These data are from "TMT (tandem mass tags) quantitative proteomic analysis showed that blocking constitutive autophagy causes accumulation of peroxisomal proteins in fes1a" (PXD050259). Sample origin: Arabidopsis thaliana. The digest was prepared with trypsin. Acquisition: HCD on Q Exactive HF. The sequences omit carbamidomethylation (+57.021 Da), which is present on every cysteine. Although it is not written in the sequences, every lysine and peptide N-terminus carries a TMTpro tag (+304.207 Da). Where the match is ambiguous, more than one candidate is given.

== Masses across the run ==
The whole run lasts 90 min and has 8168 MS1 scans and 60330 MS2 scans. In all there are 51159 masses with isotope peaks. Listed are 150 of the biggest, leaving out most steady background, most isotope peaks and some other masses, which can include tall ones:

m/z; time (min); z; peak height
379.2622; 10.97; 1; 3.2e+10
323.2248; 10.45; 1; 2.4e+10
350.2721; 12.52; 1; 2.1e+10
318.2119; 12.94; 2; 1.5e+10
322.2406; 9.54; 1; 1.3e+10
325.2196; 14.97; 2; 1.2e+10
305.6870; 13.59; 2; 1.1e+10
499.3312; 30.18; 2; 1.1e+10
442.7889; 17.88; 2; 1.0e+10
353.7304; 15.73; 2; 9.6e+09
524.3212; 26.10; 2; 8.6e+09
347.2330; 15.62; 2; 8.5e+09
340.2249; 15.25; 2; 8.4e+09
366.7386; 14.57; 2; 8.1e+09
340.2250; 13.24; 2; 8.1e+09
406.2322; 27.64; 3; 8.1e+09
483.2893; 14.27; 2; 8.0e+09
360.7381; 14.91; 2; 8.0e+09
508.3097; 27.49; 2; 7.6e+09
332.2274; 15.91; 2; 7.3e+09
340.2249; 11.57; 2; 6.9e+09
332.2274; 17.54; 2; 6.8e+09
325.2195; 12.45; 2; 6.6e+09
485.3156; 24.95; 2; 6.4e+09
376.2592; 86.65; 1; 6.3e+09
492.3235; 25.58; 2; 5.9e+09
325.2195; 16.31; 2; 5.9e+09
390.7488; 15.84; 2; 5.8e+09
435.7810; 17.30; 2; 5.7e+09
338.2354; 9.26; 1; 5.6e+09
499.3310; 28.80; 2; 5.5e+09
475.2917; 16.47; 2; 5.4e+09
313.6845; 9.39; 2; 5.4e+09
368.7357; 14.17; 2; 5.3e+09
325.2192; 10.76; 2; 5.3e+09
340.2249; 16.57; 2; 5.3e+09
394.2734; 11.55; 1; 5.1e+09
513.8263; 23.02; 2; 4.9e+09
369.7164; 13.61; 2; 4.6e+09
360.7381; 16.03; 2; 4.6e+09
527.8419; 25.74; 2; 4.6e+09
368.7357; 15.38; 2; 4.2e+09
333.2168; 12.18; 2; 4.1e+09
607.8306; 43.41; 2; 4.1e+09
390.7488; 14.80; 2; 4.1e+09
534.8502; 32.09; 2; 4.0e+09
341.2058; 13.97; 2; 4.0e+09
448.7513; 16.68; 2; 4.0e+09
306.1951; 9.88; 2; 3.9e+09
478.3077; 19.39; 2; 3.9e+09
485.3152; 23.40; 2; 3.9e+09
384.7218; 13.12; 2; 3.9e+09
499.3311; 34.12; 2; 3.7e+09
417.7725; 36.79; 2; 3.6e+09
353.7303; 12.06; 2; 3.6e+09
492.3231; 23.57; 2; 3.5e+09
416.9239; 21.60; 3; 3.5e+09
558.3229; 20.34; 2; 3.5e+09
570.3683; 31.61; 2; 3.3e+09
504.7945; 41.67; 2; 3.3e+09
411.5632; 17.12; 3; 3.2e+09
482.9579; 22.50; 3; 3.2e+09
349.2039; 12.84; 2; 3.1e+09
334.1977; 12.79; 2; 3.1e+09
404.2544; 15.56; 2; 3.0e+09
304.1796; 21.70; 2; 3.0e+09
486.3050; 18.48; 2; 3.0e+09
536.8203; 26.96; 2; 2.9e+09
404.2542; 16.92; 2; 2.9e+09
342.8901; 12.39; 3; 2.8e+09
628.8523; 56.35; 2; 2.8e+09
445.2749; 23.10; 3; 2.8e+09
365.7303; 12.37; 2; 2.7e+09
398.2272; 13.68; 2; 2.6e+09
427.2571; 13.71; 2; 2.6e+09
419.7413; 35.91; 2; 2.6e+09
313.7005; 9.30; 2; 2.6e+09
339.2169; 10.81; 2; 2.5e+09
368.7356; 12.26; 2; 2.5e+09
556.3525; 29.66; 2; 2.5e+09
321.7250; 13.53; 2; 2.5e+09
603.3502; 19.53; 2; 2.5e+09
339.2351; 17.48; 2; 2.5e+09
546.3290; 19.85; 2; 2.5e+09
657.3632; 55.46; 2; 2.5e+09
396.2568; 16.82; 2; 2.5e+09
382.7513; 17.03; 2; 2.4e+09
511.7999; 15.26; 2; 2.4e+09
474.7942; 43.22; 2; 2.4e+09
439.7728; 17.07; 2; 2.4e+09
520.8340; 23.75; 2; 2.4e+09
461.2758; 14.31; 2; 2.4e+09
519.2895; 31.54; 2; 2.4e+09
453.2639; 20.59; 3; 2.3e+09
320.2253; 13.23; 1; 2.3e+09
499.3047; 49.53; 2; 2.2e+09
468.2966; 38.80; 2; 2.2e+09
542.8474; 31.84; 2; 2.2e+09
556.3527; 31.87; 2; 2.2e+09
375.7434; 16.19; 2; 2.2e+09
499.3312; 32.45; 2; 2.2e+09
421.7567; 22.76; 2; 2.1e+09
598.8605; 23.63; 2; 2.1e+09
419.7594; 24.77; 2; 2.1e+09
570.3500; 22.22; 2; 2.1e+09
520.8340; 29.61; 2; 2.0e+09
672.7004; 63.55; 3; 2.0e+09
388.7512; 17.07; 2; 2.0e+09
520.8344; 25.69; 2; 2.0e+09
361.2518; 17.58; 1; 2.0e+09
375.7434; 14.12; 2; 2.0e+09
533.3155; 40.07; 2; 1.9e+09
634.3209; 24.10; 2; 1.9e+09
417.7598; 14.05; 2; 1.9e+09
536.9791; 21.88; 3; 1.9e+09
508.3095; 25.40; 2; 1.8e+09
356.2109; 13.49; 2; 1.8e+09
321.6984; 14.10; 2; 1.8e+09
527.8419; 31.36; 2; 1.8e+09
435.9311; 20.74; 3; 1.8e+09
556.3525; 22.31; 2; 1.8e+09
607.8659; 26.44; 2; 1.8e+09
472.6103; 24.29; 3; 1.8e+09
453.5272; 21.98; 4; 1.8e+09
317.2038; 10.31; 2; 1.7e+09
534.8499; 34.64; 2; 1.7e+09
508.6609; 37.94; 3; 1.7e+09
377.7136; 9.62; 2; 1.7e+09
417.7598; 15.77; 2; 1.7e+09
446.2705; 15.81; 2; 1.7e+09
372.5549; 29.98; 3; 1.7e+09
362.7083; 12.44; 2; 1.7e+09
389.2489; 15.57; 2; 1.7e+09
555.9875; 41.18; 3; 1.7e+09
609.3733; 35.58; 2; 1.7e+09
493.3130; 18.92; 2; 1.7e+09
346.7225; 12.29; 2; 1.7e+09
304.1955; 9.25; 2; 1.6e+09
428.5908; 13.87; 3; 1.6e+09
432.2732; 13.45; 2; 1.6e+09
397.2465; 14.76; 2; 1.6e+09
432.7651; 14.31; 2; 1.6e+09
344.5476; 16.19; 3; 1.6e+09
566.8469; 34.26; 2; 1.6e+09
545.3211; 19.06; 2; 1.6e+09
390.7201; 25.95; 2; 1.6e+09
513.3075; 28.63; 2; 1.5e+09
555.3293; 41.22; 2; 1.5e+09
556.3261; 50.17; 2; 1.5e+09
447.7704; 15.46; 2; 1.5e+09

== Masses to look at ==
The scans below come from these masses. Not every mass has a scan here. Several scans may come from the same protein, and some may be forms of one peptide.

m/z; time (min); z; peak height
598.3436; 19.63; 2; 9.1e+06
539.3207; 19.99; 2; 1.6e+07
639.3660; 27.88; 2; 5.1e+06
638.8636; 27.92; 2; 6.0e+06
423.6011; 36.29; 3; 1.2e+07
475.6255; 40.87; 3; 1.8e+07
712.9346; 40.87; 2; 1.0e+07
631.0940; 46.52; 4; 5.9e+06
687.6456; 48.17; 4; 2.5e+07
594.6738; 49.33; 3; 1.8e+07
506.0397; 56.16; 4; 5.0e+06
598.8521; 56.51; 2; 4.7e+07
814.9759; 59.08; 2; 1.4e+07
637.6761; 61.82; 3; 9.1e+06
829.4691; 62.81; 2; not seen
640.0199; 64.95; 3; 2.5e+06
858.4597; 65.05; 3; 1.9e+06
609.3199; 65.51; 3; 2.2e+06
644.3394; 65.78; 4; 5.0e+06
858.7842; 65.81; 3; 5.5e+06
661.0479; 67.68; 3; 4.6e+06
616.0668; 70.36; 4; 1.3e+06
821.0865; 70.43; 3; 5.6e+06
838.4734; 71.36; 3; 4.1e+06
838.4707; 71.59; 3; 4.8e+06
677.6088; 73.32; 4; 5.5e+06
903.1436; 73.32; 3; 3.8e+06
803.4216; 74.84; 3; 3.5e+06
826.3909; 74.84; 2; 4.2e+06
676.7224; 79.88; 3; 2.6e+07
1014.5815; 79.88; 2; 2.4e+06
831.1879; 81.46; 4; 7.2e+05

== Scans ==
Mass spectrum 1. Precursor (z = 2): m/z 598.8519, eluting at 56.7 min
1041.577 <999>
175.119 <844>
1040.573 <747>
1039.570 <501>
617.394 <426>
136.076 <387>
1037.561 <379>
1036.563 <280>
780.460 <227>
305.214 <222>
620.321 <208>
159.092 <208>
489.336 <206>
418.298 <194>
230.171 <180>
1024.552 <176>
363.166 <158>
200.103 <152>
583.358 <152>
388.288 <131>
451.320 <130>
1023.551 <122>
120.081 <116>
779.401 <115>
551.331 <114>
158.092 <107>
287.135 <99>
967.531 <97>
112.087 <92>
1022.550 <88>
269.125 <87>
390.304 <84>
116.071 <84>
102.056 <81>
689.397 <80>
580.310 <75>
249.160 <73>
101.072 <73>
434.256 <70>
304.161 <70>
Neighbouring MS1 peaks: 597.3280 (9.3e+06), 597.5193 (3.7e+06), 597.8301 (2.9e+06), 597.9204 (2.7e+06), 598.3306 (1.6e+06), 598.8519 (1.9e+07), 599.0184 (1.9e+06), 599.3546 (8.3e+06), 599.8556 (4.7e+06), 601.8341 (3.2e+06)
Putative peptide: LAQYIER (prob. 99%)
Source protein: Alpha-glucan phosphorylase 2, cytosolic (PHS2, Q9SD76)
Fragment matches: y1 at 175.119, y2 at 304.161, y4 at 580.310, y6 at 779.401, b1 at 418.298, b2 at 489.336, b3 at 617.394, b4 at 780.460, y1-NH3 at 158.092, y2-NH3 at 287.135, a1 at 390.304, int. AQY at 363.166, Q immonium at 101.072, E immonium at 102.056, R-NH3 immonium at 112.087, Y immonium at 136.076, tag ion at 305.214

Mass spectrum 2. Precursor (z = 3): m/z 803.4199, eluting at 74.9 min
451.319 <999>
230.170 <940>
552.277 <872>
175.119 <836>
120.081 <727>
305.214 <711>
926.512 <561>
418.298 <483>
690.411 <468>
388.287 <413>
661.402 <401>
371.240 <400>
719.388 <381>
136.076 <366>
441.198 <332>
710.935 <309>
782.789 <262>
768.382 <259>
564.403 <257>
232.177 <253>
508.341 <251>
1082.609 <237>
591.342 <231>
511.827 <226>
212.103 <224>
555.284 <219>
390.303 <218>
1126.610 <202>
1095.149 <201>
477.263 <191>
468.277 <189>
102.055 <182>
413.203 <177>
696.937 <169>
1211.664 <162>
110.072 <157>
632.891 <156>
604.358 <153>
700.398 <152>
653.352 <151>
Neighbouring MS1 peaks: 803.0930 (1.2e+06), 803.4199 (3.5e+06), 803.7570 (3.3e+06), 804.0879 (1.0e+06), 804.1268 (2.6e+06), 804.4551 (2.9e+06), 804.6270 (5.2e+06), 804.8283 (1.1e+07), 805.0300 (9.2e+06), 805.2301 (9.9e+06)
Putative peptide: LGEDFSELNKDFTER (prob. 90%)
Source protein: hypothetical protein (AT9943_LOCUS8433, A0A7G2EF98)
Fragment matches: y1 at 175.119, y4 at 552.277, b1 at 418.298, b3 at 604.358, b4 at 719.388, a1 at 390.303, E immonium at 102.055, F immonium at 120.081, tag ion at 305.214

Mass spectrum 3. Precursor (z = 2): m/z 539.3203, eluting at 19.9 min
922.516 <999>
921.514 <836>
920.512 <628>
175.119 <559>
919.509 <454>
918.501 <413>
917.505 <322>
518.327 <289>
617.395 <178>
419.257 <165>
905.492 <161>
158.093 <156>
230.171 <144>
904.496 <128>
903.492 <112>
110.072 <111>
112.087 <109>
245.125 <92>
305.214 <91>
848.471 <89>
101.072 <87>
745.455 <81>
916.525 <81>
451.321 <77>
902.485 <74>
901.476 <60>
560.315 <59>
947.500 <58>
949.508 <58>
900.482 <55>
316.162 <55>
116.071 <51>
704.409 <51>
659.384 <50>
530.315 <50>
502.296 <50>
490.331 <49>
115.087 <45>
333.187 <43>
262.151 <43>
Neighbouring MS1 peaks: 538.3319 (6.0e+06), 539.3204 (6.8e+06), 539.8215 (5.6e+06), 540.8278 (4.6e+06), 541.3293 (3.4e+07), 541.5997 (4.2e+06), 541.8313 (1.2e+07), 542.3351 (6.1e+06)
Putative peptide: NVVQASR (prob. 99%)
Source protein: 50S ribosomal protein L20 (At1g16740, A0A178WF80)
Fragment matches: y1 at 175.119, y2 at 262.151, y3 at 333.187, y5 at 560.315, y6 at 659.384, b1 at 419.257, b2 at 518.327, b3 at 617.395, b4 at 745.455, y1-NH3 at 158.093, y2-NH3 at 245.125, y3-NH3 at 316.162, a2 at 490.331, parent-H2O++ at 530.315, Q immonium at 101.072, R-NH3 immonium at 112.087, tag ion at 305.214

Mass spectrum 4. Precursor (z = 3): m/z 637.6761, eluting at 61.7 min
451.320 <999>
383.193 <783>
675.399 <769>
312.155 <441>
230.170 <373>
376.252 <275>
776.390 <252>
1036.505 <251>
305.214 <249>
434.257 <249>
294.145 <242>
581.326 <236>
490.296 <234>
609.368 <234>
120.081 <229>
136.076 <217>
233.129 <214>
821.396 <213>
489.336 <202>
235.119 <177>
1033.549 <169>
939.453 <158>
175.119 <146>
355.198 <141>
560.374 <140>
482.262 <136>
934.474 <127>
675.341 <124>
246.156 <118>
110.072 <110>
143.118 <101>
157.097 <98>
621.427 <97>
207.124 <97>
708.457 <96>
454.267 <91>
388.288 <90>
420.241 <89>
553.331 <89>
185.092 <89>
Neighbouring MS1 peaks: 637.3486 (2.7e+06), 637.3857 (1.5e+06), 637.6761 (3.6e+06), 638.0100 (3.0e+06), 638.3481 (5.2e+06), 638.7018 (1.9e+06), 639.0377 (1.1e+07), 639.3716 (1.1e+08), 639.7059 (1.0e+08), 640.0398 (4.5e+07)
Putative peptide: ALADISPYTTAQEAR (prob. 99%)
Source protein: hypothetical protein (AT9943_LOCUS8433, A0A7G2EF98)
Fragment matches: y1 at 175.119, y2 at 246.156, y6 at 675.341, y7 at 776.390, y8 at 939.453, y9 at 1036.505, b1 at 376.252, b2 at 489.336, b3 at 560.374, b4 at 675.399, Y immonium at 136.076, tag ion at 305.214

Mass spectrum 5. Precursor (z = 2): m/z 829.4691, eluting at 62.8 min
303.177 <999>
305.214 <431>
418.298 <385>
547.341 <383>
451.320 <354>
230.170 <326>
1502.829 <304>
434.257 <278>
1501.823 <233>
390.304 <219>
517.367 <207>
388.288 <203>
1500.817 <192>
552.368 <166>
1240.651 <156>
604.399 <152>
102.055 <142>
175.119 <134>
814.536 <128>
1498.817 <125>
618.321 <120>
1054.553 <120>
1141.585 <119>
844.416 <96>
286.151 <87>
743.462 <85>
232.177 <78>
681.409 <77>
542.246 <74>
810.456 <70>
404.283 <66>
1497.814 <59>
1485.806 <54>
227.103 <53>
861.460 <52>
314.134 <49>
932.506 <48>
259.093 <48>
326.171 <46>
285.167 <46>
Putative peptide: IVSPLPESLDQR (prob. 45%); alternatively IVSPLPESIDQR (prob. 45%)
Source protein: Uncharacterized protein (C24_LOCUS23882, A0A5S9Y979)
Fragment matches (first sequence): y1 at 175.119, y2 at 303.177, y5 at 618.321, y7 at 844.416, y9 at 1054.553, y10 at 1141.585, y11 at 1240.651, b1 at 418.298, b2 at 517.367, b3 at 604.399, b5 at 814.536, y2-H2O at 285.167, y2-NH3 at 286.151, a1 at 390.304, int. PE at 227.103, int. PES at 314.134, int. PESLD at 542.246, E immonium at 102.055, tag ion at 305.214

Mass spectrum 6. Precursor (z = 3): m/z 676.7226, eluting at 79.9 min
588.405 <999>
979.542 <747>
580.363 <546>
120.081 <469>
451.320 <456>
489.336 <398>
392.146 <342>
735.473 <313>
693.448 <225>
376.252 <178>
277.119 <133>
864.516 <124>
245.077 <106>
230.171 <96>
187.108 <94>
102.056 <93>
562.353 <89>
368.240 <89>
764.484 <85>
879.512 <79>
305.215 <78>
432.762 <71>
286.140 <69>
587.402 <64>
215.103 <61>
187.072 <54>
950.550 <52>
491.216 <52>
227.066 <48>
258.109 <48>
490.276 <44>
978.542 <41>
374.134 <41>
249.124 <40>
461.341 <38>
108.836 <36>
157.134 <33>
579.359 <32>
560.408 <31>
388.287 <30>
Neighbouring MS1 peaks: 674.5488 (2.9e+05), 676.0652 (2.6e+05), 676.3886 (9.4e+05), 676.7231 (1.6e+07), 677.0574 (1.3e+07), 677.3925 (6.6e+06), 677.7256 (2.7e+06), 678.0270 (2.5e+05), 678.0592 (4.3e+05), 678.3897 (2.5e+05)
Putative peptide: AIVFEDVADALEK (prob. 99%)
Source protein: Probable bifunctional methylthioribulose-1-phosphate dehydratase/enolase-phosphatase E1 (At5g53850, Q9FN41)
Fragment matches: y1 at 451.320, y2 at 580.363, y3 at 693.448, y4 at 764.484, y5 at 879.512, y6 at 950.550, b1 at 376.252, b2 at 489.336, b3 at 588.405, b4 at 735.473, b5 at 864.516, b6 at 979.542, y2-H2O at 562.353, a2 at 461.341, a3 at 560.408, int. AD at 187.072, int. DV-CO at 187.108, int. DV at 215.103, int. ED-H2O at 227.066, int. ED at 245.077, int. FE-CO at 249.124, int. ADA at 258.109, int. FE at 277.119, int. DVA at 286.140, int. FED-H2O at 374.134, int. FED at 392.146, int. VFED at 491.216, E immonium at 102.056, F immonium at 120.081, tag ion at 305.215

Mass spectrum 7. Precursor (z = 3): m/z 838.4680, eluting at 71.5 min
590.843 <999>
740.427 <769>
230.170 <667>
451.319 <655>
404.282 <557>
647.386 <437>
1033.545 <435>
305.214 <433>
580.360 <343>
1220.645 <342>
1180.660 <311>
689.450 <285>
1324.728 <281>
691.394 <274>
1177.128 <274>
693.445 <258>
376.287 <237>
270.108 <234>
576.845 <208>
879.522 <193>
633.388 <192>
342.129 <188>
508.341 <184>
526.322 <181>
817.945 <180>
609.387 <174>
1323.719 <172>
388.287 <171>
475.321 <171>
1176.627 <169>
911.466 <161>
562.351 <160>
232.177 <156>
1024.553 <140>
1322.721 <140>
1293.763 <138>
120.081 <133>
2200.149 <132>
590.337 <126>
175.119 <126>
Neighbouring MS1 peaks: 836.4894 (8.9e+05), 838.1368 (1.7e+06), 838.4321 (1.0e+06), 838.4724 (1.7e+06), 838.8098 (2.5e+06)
Putative peptide: KGQEEIPEDWLEK (prob. 90%)
Source protein: Alpha-glucan phosphorylase 2, cytosolic (PHS2, Q9SD76)
Fragment matches: y1 at 451.319, y2 at 580.360, y3 at 693.445, y4 at 879.522, y7 at 1220.645, b4++ at 526.322, b5++ at 590.843, b6 at 1293.763, b6++ at 647.386, b9++ at 817.945, y2-H2O at 562.351, int. PED at 342.129, tag ion at 305.214

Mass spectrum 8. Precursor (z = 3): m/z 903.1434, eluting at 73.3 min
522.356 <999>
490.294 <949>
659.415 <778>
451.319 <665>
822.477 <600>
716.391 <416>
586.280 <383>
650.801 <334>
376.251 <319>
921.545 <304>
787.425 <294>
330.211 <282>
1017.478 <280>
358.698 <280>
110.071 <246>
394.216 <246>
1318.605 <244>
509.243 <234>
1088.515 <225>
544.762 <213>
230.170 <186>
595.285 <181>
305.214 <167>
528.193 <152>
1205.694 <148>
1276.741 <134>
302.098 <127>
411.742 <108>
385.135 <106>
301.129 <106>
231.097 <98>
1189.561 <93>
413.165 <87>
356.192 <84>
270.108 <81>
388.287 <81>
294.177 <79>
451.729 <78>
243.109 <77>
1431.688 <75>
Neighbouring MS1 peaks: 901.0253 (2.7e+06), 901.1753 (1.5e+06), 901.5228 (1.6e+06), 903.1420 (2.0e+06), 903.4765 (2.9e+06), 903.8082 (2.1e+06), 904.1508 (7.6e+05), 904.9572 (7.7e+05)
Putative peptide: ANPEADDATEIAGNIVYHAK (prob. 99%)
Source protein: Alpha-glucan phosphorylase 2, cytosolic (PHS2, Q9SD76)
Fragment matches: y1 at 451.319, y2 at 522.356, y3 at 659.415, y3++ at 330.211, y4 at 822.477, y4++ at 411.742, y5 at 921.545, y8 at 1205.694, y9 at 1276.741, b1 at 376.251, b2 at 490.294, b4 at 716.391, b5 at 787.425, b7 at 1017.478, b8 at 1088.515, b9 at 1189.561, b10 at 1318.605, b11 at 1431.688, int. TE at 231.097, int. AGN at 243.109, int. YH at 301.129, int. ADD at 302.098, int. IAGN at 356.192, int. PEAD at 413.165, int. PEADD at 528.193, H immonium at 110.071, tag ion at 305.214

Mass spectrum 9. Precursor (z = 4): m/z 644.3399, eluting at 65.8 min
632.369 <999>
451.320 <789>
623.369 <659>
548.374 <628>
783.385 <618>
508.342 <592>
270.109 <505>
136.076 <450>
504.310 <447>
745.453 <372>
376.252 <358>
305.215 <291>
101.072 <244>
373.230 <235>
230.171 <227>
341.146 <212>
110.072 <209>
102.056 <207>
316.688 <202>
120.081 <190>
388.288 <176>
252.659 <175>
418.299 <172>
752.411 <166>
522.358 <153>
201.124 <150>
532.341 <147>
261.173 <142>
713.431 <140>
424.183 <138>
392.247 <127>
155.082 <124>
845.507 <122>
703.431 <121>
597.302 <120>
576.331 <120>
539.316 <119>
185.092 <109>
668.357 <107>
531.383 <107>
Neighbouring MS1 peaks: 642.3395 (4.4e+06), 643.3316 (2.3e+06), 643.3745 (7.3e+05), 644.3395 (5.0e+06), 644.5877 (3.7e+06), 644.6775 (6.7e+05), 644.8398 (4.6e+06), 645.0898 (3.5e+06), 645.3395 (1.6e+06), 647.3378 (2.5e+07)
Putative peptide: AQQICTVLYPGDATEN[+0.9840]GK (prob. 99%)
Source protein: Alpha-glucan phosphorylase 2, cytosolic (PHS2, Q9SD76)
Fragment matches: y1 at 451.320, y2 at 508.342, y3 at 623.369, y4 at 752.411, y9++ at 597.302, b1 at 376.252, b2 at 504.310, b3 at 632.369, b4 at 745.453, int. PG at 155.082, int. TV at 201.124, int. PGD at 270.109, int. PGDA at 341.146, Q immonium at 101.072, E immonium at 102.056, Y immonium at 136.076, tag ion at 305.215

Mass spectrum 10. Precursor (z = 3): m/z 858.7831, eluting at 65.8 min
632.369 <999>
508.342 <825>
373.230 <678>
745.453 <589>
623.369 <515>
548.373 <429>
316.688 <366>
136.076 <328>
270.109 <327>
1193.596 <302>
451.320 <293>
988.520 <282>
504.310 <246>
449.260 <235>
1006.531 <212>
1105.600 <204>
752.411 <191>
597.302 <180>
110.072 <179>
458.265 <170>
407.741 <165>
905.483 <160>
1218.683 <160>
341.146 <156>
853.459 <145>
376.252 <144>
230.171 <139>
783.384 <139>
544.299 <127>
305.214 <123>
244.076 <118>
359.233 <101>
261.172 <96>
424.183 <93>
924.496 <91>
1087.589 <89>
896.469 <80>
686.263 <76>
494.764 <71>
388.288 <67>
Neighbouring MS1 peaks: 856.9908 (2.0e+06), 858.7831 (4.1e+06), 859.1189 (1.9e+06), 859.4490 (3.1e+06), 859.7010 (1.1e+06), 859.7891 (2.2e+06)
Same neutral mass as scan 9, in a different charge state and at about the same time. Shared peaks include scan 9's b2, b3, b4, y1, y2, y3, y4 and y9++.
Putative peptide: AQQICTVLYPGDATEN[+0.9840]GK (prob. 99%)
Source protein: Alpha-glucan phosphorylase 2, cytosolic (PHS2, Q9SD76)
Fragment matches: y1 at 451.320, y2 at 508.342, y3 at 623.369, y4 at 752.411, y5 at 853.459, y6 at 924.496, y9 at 1193.596, y9++ at 597.302, b1 at 376.252, b2 at 504.310, b3 at 632.369, b4 at 745.453, b5 at 905.483, b6 at 1006.531, b7 at 1105.600, b8 at 1218.683, b6-H2O at 988.520, b7-H2O at 1087.589, int. PGD at 270.109, int. PGDA at 341.146, Y immonium at 136.076, tag ion at 305.214

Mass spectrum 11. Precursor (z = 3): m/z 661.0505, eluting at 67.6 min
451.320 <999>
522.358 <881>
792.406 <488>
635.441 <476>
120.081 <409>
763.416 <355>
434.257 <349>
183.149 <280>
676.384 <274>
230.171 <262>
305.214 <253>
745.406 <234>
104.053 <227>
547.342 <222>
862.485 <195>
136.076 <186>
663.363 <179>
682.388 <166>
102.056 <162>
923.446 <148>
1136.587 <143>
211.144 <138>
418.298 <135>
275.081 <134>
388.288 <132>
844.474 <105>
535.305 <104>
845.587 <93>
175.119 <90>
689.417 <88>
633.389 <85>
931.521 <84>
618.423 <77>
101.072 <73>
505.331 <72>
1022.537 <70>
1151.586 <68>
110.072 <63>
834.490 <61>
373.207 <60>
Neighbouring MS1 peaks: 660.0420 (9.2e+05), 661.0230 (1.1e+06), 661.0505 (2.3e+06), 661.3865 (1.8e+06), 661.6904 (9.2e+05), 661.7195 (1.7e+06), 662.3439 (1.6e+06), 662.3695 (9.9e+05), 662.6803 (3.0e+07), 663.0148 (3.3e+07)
Putative peptide: ELESVCNPIIAK (prob. 99%)
Source protein: Heat shock 70 kDa protein 2 (HSP70-2, P22954)
Fragment matches: y1 at 451.320, y2 at 522.358, y3 at 635.441, b1 at 434.257, b2 at 547.342, b3 at 676.384, b4 at 763.416, b5 at 862.485, y2-NH3 at 505.331, b4-H2O at 745.406, b5-H2O at 844.474, a5 at 834.490, int. PI-CO at 183.149, int. PI at 211.144, int. CN at 275.081, E immonium at 102.056, tag ion at 305.214
Likely interfering peptide: ETQEMLDFCAK, charge 3, m/z 660.67; its peaks: b2 at 535.305, b3 at 663.363, y3 at 682.388, b4 at 792.406, b5 at 923.446

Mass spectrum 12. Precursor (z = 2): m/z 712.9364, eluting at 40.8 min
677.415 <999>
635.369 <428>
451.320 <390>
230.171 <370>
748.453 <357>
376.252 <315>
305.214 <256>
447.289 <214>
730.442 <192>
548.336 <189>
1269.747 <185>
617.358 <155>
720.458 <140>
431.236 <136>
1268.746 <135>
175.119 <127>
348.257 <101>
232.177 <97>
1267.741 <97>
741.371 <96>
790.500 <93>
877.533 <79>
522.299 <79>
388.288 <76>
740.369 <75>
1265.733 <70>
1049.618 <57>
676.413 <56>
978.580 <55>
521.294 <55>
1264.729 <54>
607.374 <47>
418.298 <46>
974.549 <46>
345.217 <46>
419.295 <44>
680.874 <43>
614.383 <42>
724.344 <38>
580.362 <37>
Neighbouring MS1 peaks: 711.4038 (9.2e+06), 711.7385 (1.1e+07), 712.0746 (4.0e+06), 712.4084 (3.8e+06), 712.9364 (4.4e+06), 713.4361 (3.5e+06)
Putative peptide: AATSLPEK (prob. 99%)
Source protein: Alpha-glucan phosphorylase 2, cytosolic (PHS2, Q9SD76)
Fragment matches: y1 at 451.320, y2 at 580.362, y3 at 677.415, y4 at 790.500, y5 at 877.533, y6 at 978.580, y7 at 1049.618, b1 at 376.252, b2 at 447.289, b3 at 548.336, b4 at 635.369, b5 at 748.453, b7 at 974.549, b4-H2O at 617.358, b5-H2O at 730.442, a1 at 348.257, a2 at 419.295, a4 at 607.374, a5 at 720.458, tag ion at 305.214

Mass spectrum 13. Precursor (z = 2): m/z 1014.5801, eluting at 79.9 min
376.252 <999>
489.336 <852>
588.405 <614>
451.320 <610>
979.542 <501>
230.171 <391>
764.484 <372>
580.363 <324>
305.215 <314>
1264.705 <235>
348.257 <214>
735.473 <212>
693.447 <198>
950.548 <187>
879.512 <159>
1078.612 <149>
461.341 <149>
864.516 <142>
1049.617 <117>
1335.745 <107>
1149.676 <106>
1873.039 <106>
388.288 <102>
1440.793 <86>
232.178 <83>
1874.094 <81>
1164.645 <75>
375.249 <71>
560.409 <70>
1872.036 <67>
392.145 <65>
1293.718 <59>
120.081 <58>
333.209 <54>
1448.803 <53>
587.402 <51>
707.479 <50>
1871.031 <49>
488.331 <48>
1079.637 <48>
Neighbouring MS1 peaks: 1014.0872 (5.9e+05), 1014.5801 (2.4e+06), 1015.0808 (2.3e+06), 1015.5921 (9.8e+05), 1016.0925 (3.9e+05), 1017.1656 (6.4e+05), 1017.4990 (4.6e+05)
Same neutral mass as scan 6, at another charge and at about the same time. Shared peaks include scan 6's b5, b6, y1, y2, y3, y4, y5 and y6.
Putative peptide: AIVFEDVADALEK (prob. 99%)
Source protein: Probable bifunctional methylthioribulose-1-phosphate dehydratase/enolase-phosphatase E1 (At5g53850, Q9FN41)
Fragment matches: y1 at 451.320, y2 at 580.363, y3 at 693.447, y4 at 764.484, y5 at 879.512, y6 at 950.548, y7 at 1049.617, y8 at 1164.645, b1 at 376.252, b2 at 489.336, b3 at 588.405, b4 at 735.473, b5 at 864.516, b6 at 979.542, b7 at 1078.612, b11 at 1448.803, a1 at 348.257, a2 at 461.341, a3 at 560.409, a4 at 707.479, int. FED at 392.145, F immonium at 120.081, tag ion at 305.215

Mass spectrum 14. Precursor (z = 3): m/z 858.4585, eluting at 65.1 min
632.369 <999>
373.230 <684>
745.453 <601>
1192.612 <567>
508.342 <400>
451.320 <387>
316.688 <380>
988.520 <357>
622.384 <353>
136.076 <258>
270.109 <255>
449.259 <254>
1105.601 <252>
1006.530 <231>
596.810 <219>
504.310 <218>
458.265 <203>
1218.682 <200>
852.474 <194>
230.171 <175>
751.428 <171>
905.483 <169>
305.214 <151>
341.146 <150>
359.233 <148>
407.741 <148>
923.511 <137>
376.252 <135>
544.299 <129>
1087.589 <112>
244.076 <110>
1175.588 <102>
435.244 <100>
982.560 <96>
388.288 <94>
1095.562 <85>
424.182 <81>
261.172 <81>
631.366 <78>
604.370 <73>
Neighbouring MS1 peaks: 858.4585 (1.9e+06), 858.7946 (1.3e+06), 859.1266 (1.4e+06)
Compared with scan 10, this peptide measures about 0.97 Da lighter. The peaks in common include that scan's b3, b4, b5, b6, b7, b8, y1 and y2. Moved by the same mass: scan 10's y3 to 622.384, y4 to 751.428, y5 to 852.474, y6 to 923.511, y9 to 1192.612.
Putative peptide: AQQICTVLYPGDATENGK (prob. 99%)
Source protein: Alpha-glucan phosphorylase 2, cytosolic (PHS2, Q9SD76)
Fragment matches: y1 at 451.320, y2 at 508.342, y3 at 622.384, y4 at 751.428, y5 at 852.474, y6 at 923.511, y8 at 1095.562, y9 at 1192.612, y9++ at 596.810, b1 at 376.252, b2 at 504.310, b3 at 632.369, b4 at 745.453, b5 at 905.483, b6 at 1006.530, b7 at 1105.601, b8 at 1218.682, y9-NH3 at 1175.588, b6-H2O at 988.520, b7-H2O at 1087.589, a3 at 604.370, int. PGD at 270.109, int. PGDA at 341.146, Y immonium at 136.076, tag ion at 305.214

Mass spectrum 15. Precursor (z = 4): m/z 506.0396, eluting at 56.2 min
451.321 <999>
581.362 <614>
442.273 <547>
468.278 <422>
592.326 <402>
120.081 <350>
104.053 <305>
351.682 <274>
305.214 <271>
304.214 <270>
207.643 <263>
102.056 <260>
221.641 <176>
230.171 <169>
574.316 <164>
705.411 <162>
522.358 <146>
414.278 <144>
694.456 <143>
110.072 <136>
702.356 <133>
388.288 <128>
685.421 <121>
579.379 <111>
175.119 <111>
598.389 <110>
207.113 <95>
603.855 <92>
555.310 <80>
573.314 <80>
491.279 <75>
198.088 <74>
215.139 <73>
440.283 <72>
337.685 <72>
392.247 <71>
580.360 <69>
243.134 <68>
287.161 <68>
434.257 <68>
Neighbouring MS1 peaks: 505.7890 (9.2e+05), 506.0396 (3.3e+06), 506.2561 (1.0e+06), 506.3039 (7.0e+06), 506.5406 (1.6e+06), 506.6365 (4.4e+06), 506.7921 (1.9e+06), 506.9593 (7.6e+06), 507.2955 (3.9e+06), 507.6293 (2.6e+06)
Putative peptide: HMEIIEEIDKR (prob. 99%)
Source protein: Alpha-glucan phosphorylase 2, cytosolic (PHS2, Q9SD76)
Fragment matches: y1 at 175.119, y2++ at 304.214, y7++ at 603.855, b1 at 442.273, b1++ at 221.641, b2 at 573.314, b2++ at 287.161, b3 at 702.356, b3++ at 351.682, a1 at 414.278, E immonium at 102.056, M immonium at 104.053, H immonium at 110.072, tag ion at 305.214

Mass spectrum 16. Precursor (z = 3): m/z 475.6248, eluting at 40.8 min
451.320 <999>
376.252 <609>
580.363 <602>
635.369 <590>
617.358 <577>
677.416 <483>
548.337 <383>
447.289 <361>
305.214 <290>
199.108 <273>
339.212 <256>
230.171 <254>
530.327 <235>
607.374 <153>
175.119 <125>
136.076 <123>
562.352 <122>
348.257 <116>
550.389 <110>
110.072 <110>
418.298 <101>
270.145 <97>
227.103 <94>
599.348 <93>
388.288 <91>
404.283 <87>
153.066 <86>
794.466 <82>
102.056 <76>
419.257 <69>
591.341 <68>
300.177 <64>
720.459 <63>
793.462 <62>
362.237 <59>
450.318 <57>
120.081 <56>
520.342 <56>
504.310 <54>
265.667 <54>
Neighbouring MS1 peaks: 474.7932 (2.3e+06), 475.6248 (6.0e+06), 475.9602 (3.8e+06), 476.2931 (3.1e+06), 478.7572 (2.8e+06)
Same neutral mass as scan 12, at another charge and at about the same time. The peaks in common include that scan's b1, b2, b3, b4, y1, y2 and y3.
Putative peptide: AATSLPEK (prob. 99%)
Source protein: Alpha-glucan phosphorylase 2, cytosolic (PHS2, Q9SD76)
Fragment matches: y1 at 451.320, y2 at 580.363, y3 at 677.416, y3++ at 339.212, b1 at 376.252, b2 at 447.289, b3 at 548.337, b4 at 635.369, y2-H2O at 562.352, b3-H2O at 530.327, b4-H2O at 617.358, a1 at 348.257, a3 at 520.342, a4 at 607.374, int. PE-CO at 199.108, int. PE at 227.103, E immonium at 102.056, tag ion at 305.214

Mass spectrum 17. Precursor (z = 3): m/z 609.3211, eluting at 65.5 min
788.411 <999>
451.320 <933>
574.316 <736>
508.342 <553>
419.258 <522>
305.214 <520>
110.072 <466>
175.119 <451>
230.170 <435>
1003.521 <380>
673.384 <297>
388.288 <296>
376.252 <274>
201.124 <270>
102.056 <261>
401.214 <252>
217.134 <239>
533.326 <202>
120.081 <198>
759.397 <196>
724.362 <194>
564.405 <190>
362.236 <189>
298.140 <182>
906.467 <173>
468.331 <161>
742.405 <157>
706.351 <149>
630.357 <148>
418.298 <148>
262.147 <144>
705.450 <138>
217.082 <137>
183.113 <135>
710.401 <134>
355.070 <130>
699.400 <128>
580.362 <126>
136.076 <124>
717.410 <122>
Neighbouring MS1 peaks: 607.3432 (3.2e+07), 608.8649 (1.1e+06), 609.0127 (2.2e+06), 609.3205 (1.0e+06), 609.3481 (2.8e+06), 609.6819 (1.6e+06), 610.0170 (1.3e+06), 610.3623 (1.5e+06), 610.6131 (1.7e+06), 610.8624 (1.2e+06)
Putative peptide: AM[+15.9949]GGSVPFEEALAAR (prob. 99%)
Source protein: Phosphoserine phosphatase, chloroplastic (PSP, O82796)
Fragment matches: y1 at 175.119, y6 at 630.357, y7 at 759.397, y8 at 906.467, y9 at 1003.521, b1 at 376.252, b5 at 724.362, b5-H2O at 706.351, E immonium at 102.056, F immonium at 120.081, tag ion at 305.214

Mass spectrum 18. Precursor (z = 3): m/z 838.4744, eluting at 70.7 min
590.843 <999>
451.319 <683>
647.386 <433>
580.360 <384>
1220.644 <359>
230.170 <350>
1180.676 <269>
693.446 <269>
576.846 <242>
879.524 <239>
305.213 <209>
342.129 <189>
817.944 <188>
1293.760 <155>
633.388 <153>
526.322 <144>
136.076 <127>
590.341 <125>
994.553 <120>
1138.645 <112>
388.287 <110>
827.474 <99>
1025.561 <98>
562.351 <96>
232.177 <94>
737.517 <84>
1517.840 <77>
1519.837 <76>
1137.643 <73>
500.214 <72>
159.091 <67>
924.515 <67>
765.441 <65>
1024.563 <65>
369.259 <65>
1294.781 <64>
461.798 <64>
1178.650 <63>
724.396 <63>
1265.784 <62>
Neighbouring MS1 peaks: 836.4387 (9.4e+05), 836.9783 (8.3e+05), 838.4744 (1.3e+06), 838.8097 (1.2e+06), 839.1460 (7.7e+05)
The same precursor as scan 7. The peaks in common include scan 7's b6, b6++, b9++, y1, y2, y3, y4 and y7.
Putative peptide: KGQEEIPEDWLEK (prob. 99%)
Source protein: Alpha-glucan phosphorylase 2, cytosolic (PHS2, Q9SD76)
Fragment matches: y1 at 451.319, y2 at 580.360, y3 at 693.446, y4 at 879.524, y5 at 994.553, y7 at 1220.644, b1 at 737.517, b1++ at 369.259, b3++ at 461.798, b4++ at 526.322, b5 at 1180.676, b5++ at 590.843, b6 at 1293.760, b6++ at 647.386, b9++ at 817.944, y2-H2O at 562.351, int. PED at 342.129, W immonium at 159.091, tag ion at 305.213

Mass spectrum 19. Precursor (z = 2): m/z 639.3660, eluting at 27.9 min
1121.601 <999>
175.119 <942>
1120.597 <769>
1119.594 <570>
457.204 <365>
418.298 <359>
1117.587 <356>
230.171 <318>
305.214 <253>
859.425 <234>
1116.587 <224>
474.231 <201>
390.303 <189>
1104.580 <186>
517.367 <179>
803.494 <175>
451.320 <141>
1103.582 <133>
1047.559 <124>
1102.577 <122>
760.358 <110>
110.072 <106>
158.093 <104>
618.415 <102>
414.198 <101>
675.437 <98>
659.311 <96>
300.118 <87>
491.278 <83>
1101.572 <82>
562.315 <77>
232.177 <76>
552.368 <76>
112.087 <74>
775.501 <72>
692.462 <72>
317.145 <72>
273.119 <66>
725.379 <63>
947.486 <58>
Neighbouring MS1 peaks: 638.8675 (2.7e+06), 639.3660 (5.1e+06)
Putative peptide: IVTGQPSDR via the M+1 peak (prob. 99%)
Source protein: hypothetical protein (AT9943_LOCUS8433, A0A7G2EF98)
Fragment matches: y1 at 175.119, y4 at 474.231, y6 at 659.311, y7 at 760.358, y8 at 859.425, b1 at 418.298, b2 at 517.367, b3 at 618.415, b4 at 675.437, b5 at 803.494, y1-NH3 at 158.093, y2-NH3 at 273.119, y4-NH3 at 457.204, a1 at 390.303, a5 at 775.501, int. PSD at 300.118, R-NH3 immonium at 112.087, tag ion at 305.214

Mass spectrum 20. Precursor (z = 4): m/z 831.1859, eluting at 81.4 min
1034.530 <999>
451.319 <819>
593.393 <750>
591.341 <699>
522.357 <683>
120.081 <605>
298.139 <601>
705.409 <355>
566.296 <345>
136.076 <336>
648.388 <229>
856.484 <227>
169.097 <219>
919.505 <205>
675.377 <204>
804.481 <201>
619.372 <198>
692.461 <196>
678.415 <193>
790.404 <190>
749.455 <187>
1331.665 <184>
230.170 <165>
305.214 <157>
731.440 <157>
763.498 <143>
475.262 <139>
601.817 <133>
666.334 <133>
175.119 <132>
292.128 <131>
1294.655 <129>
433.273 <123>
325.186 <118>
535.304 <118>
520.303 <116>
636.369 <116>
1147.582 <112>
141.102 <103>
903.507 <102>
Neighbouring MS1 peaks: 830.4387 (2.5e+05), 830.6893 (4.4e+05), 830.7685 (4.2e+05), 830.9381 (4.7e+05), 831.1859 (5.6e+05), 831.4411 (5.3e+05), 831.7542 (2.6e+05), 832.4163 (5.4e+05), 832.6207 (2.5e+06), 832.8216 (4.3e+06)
Putative peptide: ETLGVDDPAEIMFVTDVYQEAVAAK via the M+2 peak (prob. 80%); alternatively ETLGVDDPAEIMFVTDVYQ[+0.9840]EAVAAK via the M+1 peak (prob. 20%)
Source protein: Probable bifunctional methylthioribulose-1-phosphate dehydratase/enolase-phosphatase E1 (At5g53850, Q9FN41)
Fragment matches (first sequence): y1 at 451.319, y2 at 522.357, y3 at 593.393, y4 at 692.461, y5 at 763.498, b2 at 535.304, b3 at 648.388, b4 at 705.409, b5 at 804.481, b6 at 919.505, b7 at 1034.530, b10 at 1331.665, int. PA-CO at 141.102, int. PA at 169.097, int. YQ at 292.128, int. PAE at 298.139, F immonium at 120.081, Y immonium at 136.076, tag ion at 305.214

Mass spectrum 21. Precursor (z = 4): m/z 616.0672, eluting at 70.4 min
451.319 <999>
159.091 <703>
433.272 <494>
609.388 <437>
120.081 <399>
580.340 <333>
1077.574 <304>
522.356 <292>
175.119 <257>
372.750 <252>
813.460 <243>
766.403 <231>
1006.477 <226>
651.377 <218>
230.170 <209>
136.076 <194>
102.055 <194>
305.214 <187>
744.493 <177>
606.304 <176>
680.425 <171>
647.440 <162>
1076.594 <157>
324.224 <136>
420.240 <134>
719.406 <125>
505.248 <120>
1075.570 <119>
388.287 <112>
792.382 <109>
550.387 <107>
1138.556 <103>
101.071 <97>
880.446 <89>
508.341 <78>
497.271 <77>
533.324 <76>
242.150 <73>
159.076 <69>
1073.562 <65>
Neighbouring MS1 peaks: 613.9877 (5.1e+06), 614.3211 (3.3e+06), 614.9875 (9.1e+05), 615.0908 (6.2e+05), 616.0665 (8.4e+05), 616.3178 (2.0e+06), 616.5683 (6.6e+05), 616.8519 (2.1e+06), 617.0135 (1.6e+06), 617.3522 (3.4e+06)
Putative peptide: QFADNEELQSEWASAK (prob. 99%)
Source protein: Alpha-glucan phosphorylase 2, cytosolic (PHS2, Q9SD76)
Fragment matches: y1 at 451.319, y2 at 522.356, y3 at 609.388, y4 at 680.425, b1 at 433.272, b2 at 580.340, b3 at 651.377, b4 at 766.403, b5 at 880.446, y15-NH3++ at 1006.477, int. AS at 159.076, int. LQ at 242.150, Q immonium at 101.071, E immonium at 102.055, F immonium at 120.081, W immonium at 159.091, tag ion at 305.214
Likely interfering peptide: DGEWVDVPPVK, charge 3, m/z 617.01; its peaks: y2 at 550.387, b3 at 606.304, y3 at 647.440, y4 at 744.493, b4 at 792.382

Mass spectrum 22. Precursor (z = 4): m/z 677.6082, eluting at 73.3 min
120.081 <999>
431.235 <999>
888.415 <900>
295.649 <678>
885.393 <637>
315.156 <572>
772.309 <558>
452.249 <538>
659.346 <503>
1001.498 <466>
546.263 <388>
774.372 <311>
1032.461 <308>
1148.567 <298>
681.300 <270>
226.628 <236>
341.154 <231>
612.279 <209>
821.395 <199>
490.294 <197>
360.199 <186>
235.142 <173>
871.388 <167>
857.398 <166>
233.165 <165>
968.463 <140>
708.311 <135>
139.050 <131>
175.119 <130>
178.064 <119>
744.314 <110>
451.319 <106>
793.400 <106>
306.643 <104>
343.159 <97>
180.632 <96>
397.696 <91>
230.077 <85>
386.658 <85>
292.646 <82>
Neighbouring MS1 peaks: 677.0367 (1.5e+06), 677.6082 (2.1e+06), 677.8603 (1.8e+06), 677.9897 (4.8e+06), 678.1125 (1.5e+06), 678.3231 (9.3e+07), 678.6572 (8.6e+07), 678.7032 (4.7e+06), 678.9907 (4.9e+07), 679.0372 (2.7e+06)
Putative peptide: ANPEADDATEIAGNIVYHAK (prob. 55%); alternatively M[+15.9949]ATATTTATAAFSGVVSVGTETRR via the M+1 peak (prob. 15%)
Source protein: Alpha-glucan phosphorylase 2, cytosolic (PHS2, Q9SD76), if the peptide is right
Fragment matches (first sequence): y1 at 451.319, b2 at 490.294
Likely interfering peptide: M[+15.9949]CCLFINDLDAGAGR, charge 3, m/z 678.32; its peaks: y1 at 175.119, y4 at 360.199, y5 at 431.235, y6 at 546.263, b2 at 612.279, y7 at 659.346, b3 at 772.309, y8 at 774.372, b4 at 885.393, y9 at 888.415, y10 at 1001.498, b5 at 1032.461, y11 at 1148.567

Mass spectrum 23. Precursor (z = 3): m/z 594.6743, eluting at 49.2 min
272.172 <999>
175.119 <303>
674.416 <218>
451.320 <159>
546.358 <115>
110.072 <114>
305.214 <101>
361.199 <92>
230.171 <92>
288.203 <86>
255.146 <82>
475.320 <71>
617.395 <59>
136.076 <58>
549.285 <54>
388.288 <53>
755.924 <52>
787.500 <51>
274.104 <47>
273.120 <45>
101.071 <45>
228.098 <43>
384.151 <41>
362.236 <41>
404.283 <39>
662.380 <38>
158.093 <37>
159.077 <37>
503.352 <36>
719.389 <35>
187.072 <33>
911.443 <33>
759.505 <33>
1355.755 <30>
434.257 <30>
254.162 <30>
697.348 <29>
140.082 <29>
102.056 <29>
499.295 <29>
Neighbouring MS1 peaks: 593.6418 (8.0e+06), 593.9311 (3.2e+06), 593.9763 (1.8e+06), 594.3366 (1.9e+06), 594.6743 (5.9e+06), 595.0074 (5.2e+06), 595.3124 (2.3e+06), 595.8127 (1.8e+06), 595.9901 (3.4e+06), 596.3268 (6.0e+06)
Putative peptide: EDGLFKPDPR (prob. 85%)
Source protein: Alpha-glucan phosphorylase 2, cytosolic (PHS2, Q9SD76)
Fragment matches: y1 at 175.119, y2 at 272.172, b1 at 434.257, b2 at 549.285, b4 at 719.389, b8++ at 755.924, y1-NH3 at 158.093, y2-H2O at 254.162, y2-NH3 at 255.146, E immonium at 102.056, tag ion at 305.214

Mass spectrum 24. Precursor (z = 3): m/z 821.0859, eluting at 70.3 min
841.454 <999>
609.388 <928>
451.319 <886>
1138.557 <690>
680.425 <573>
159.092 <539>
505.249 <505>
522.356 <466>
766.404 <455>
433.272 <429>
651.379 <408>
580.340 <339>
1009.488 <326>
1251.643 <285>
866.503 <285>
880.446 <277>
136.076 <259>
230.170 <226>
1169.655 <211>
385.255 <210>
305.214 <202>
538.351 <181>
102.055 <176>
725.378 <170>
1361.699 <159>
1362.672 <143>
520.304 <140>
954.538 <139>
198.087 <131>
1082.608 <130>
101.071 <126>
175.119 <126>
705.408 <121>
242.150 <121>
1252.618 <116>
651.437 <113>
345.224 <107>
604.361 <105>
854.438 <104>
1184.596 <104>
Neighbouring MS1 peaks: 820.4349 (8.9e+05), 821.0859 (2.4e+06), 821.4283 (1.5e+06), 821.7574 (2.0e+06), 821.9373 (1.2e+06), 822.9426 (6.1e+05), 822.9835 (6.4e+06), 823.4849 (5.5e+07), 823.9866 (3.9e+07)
The same neutral mass as scan 21, in a different charge state and at about the same time. Shared peaks include scan 21's b2, b3, b4, b5, y1, y2, y3 and y4.
Putative peptide: QFADNEELQSEWASAK (prob. 99%)
Source protein: Alpha-glucan phosphorylase 2, cytosolic (PHS2, Q9SD76)
Fragment matches: y1 at 451.319, y2 at 522.356, y3 at 609.388, y4 at 680.425, y5 at 866.503, b1 at 433.272, b2 at 580.340, b3 at 651.379, b4 at 766.404, b5 at 880.446, b6 at 1009.488, int. LQ at 242.150, Q immonium at 101.071, E immonium at 102.055, W immonium at 159.092, tag ion at 305.214

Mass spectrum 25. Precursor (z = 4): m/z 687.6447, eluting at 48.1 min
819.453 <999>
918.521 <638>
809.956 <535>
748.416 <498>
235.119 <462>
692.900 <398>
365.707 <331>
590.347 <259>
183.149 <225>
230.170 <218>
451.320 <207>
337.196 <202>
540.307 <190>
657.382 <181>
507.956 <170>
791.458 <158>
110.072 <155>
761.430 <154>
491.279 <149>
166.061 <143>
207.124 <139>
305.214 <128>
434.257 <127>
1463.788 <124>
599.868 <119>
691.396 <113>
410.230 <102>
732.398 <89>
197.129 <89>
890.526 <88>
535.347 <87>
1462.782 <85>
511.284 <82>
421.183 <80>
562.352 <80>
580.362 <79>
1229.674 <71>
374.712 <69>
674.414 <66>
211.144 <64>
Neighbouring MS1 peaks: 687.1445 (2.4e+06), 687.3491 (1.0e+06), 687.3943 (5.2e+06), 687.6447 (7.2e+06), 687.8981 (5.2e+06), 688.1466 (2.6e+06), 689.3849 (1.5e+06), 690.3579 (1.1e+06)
Putative peptide: EGVTGAVPIPHADEGKEK via the M+1 peak (prob. 99%)
Source protein: Probable bifunctional methylthioribulose-1-phosphate dehydratase/enolase-phosphatase E1 (At5g53850, Q9FN41)
Fragment matches: y1 at 451.320, y2 at 580.362, y4++ at 535.347, y5++ at 599.868, y6++ at 657.382, y7++ at 692.900, y8++ at 761.430, y8+++ at 507.956, y9++ at 809.956, y9+++ at 540.307, b1 at 434.257, b2 at 491.279, b3 at 590.347, b4 at 691.396, b5 at 748.416, b6 at 819.453, b7 at 918.521, a3 at 562.352, a6 at 791.458, a7 at 890.526, int. PI-CO at 183.149, int. VP at 197.129, int. PH-CO at 207.124, int. PI at 211.144, int. PH at 235.119, int. PHAD at 421.183, H immonium at 110.072, tag ion at 305.214

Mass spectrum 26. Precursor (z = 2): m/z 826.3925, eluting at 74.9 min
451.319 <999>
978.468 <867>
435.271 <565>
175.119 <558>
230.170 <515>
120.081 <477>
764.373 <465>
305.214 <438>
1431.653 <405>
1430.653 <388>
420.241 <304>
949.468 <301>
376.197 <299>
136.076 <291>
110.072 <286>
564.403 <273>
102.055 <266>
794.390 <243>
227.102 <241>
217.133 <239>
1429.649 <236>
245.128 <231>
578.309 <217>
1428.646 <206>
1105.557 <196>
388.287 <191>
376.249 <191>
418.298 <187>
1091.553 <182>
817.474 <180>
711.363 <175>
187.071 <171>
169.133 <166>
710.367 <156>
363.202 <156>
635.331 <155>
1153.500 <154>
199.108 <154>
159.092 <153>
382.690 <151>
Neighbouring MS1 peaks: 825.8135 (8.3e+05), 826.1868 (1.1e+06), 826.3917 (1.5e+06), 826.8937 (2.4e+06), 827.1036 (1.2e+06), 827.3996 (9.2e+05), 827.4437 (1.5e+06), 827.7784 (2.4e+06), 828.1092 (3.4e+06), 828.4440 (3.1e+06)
Putative peptide: FEEM[+15.9949]NMDLFR (prob. 65%); alternatively FEEMNM[+15.9949]DLFR (prob. 25%)
Source protein: Heat shock 70 kDa protein 2 (HSP70-2, P22954) (or a close relative)
Fragment matches (first sequence): y1 at 175.119, y3 at 435.271, b3 at 710.367, parent-CH4SO++ at 794.390, E immonium at 102.055, F immonium at 120.081, tag ion at 305.214

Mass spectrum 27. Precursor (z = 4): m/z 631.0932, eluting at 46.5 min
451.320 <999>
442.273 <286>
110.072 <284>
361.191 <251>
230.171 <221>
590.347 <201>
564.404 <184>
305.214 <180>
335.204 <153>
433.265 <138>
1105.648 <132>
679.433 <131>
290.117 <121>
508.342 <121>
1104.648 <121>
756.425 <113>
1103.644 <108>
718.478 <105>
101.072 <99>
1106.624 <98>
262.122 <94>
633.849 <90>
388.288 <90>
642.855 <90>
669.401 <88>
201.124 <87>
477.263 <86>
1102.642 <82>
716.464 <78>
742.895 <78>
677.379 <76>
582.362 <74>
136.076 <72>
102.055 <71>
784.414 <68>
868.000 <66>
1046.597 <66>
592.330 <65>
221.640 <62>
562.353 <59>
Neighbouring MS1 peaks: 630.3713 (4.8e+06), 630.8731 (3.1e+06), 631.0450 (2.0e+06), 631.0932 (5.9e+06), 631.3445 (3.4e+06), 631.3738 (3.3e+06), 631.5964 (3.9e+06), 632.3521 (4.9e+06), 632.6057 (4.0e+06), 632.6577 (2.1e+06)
Putative peptide: HLNLTYHTAETQEDIK (prob. 99%)
Source protein: Probable bifunctional methylthioribulose-1-phosphate dehydratase/enolase-phosphatase E1 (At5g53850, Q9FN41)
Fragment matches: y1 at 451.320, y2 at 564.404, y3 at 679.433, b1 at 442.273, b1++ at 221.640, b3 at 669.401, b3++ at 335.204, b6 at 1046.597, b7++ at 592.330, b8++ at 642.855, b10++ at 742.895, b5-H2O++ at 433.265, b8-H2O++ at 633.849, b11-H2O++ at 784.414, Q immonium at 101.072, E immonium at 102.055, H immonium at 110.072, Y immonium at 136.076, tag ion at 305.214

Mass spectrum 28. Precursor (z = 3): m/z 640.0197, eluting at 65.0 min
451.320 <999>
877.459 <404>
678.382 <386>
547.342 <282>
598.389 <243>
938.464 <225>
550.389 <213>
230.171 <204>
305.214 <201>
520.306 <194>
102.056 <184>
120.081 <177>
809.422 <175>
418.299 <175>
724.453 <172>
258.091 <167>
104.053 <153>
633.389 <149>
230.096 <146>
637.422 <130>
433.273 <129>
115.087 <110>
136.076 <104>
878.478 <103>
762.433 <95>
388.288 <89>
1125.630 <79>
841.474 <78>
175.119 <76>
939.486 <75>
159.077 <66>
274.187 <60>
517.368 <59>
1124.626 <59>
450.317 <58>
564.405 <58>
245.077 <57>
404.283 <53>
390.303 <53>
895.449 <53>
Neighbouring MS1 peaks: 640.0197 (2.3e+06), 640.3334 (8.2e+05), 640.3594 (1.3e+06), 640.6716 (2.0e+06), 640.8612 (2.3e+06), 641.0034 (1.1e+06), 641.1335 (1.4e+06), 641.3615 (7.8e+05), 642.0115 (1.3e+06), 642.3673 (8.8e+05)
Putative peptide: QSLEDVTGGEFK (prob. 99%)
Source protein: hypothetical protein (AT9943_LOCUS8433, A0A7G2EF98)
Fragment matches: y1 at 451.320, y2 at 598.389, y5 at 841.474, b1 at 433.273, b2 at 520.306, b3 at 633.389, b4 at 762.433, b5 at 877.459, E immonium at 102.056, F immonium at 120.081, tag ion at 305.214

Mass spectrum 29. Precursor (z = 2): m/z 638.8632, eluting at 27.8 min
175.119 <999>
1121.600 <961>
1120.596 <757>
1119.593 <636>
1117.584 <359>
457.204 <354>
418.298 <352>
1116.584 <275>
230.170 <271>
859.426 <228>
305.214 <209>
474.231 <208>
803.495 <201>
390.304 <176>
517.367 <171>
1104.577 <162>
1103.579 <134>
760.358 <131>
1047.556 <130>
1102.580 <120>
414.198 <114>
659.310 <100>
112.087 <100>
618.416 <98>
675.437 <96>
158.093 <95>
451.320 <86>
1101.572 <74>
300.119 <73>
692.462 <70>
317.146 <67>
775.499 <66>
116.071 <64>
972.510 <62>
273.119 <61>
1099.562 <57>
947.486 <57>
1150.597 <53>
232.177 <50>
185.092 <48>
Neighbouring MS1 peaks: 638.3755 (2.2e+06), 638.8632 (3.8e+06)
Putative peptide: IVTGQPSDR (prob. 99%)
Source protein: hypothetical protein (AT9943_LOCUS8433, A0A7G2EF98)
Fragment matches: y1 at 175.119, y4 at 474.231, y6 at 659.310, y7 at 760.358, y8 at 859.426, b1 at 418.298, b2 at 517.367, b3 at 618.416, b4 at 675.437, b5 at 803.495, y1-NH3 at 158.093, y2-NH3 at 273.119, y4-NH3 at 457.204, a1 at 390.304, a5 at 775.499, int. PSD at 300.119, R-NH3 immonium at 112.087, tag ion at 305.214

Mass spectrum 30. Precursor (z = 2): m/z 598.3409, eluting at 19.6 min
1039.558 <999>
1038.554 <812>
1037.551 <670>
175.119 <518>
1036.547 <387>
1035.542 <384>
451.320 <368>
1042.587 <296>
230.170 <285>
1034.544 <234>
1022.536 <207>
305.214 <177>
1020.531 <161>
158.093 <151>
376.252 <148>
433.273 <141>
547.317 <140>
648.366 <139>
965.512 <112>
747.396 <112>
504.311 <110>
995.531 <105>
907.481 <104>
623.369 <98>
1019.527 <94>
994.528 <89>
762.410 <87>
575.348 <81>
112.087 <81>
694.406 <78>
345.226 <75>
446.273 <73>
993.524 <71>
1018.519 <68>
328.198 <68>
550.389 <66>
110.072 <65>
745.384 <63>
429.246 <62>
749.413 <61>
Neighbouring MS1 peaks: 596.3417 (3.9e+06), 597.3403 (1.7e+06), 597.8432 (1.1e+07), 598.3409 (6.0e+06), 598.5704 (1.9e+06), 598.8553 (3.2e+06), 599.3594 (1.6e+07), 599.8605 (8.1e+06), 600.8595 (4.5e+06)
Putative peptide: QNTTTGLR via the M+1 peak (prob. 99%)
Source protein: hypothetical protein (AT9943_LOCUS8433, A0A7G2EF98)
Fragment matches: y1 at 175.119, y3 at 345.226, y4 at 446.273, y7 at 762.410, b1 at 433.273, b2 at 547.317, b3 at 648.366, b4 at 749.413, b6 at 907.481, y1-NH3 at 158.093, y3-NH3 at 328.198, y4-NH3 at 429.246, y7-NH3 at 745.384, R-NH3 immonium at 112.087, tag ion at 305.214

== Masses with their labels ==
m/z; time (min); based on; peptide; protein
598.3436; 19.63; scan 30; QNTTTGLR via the M+1 peak; hypothetical protein (A0A7G2EF98)
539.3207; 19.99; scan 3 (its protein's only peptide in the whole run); NVVQASR; 50S ribosomal protein L20 (A0A178WF80) (rests on one peptide)
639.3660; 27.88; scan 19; IVTGQPSDR via the M+1 peak; hypothetical protein (A0A7G2EF98)
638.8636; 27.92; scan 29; IVTGQPSDR; hypothetical protein (A0A7G2EF98)
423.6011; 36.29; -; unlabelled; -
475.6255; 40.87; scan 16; AATSLPEK; PHS2
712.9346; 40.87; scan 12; AATSLPEK; PHS2
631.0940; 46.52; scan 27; HLNLTYHTAETQEDIK; At5g53850
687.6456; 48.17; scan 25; EGVTGAVPIPHADEGKEK via the M+1 peak; At5g53850
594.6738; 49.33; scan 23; EDGLFKPDPR; PHS2
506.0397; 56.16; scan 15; HMEIIEEIDKR; PHS2
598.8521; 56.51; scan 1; LAQYIER; PHS2
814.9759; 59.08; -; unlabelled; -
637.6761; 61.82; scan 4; ALADISPYTTAQEAR; hypothetical protein (A0A7G2EF98)
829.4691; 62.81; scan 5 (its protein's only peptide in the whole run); IVSPLPESLDQR (I or L uncertain); Uncharacterized protein (A0A5S9Y979) (rests on one peptide)
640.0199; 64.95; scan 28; QSLEDVTGGEFK; hypothetical protein (A0A7G2EF98)
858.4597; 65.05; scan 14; AQQICTVLYPGDATENGK; PHS2
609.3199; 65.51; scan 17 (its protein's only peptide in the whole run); AM[+15.9949]GGSVPFEEALAAR; PSP (rests on one peptide)
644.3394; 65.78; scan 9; AQQICTVLYPGDATEN[+0.9840]GK; PHS2
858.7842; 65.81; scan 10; AQQICTVLYPGDATEN[+0.9840]GK; PHS2
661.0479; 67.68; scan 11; ELESVCNPIIAK; HSP70-2
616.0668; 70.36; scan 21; QFADNEELQSEWASAK; PHS2
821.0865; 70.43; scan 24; QFADNEELQSEWASAK; PHS2
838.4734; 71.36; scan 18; KGQEEIPEDWLEK; PHS2
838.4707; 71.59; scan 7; KGQEEIPEDWLEK; PHS2
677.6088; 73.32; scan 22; ANPEADDATEIAGNIVYHAK (uncertain); PHS2, if the peptide is right
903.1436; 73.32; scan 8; ANPEADDATEIAGNIVYHAK; PHS2
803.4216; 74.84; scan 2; LGEDFSELNKDFTER; hypothetical protein (A0A7G2EF98)
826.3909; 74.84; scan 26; FEEM[+15.9949]NMDLFR (site uncertain); HSP70-2 (or a close relative)
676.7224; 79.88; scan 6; AIVFEDVADALEK; At5g53850
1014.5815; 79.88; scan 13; AIVFEDVADALEK; At5g53850
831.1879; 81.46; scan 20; ETLGVDDPAEIMFVTDVYQEAVAAK via the M+2 peak (uncertain); At5g53850

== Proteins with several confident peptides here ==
- Scans 1, 7, 8, 9, 10, 12, 14, 15, 16, 18, 21, 23 and 24: 8 peptides of Alpha-glucan phosphorylase 2, cytosolic (PHS2, Q9SD76). These scans cover residues 8-15, 20-39, 176-188, 277-294, 401-411, 527-542, 549-555 and 733-742 of its 841 residues. Scan 22 may belong here too.
- Scans 2, 4, 19, 28, 29 and 30: 5 peptides of hypothetical protein (AT9943_LOCUS8433, A0A7G2EF98). These scans cover residues 195-206, 301-315, 369-392 and 435-442 of its 1652 residues.
- Scans 6, 13, 20, 25 and 27: 4 peptides of Probable bifunctional methylthioribulose-1-phosphate dehydratase/enolase-phosphatase E1 (At5g53850, Q9FN41). These scans cover residues 297-312, 324-341, 382-394 and 451-475 of its 507 residues.
- Scans 11 and 26: 2 peptides of Heat shock 70 kDa protein 2 (HSP70-2, P22954). These scans cover residues 308-317 and 604-615 of its 653 residues. 1 of the peptides could also come from a close relative.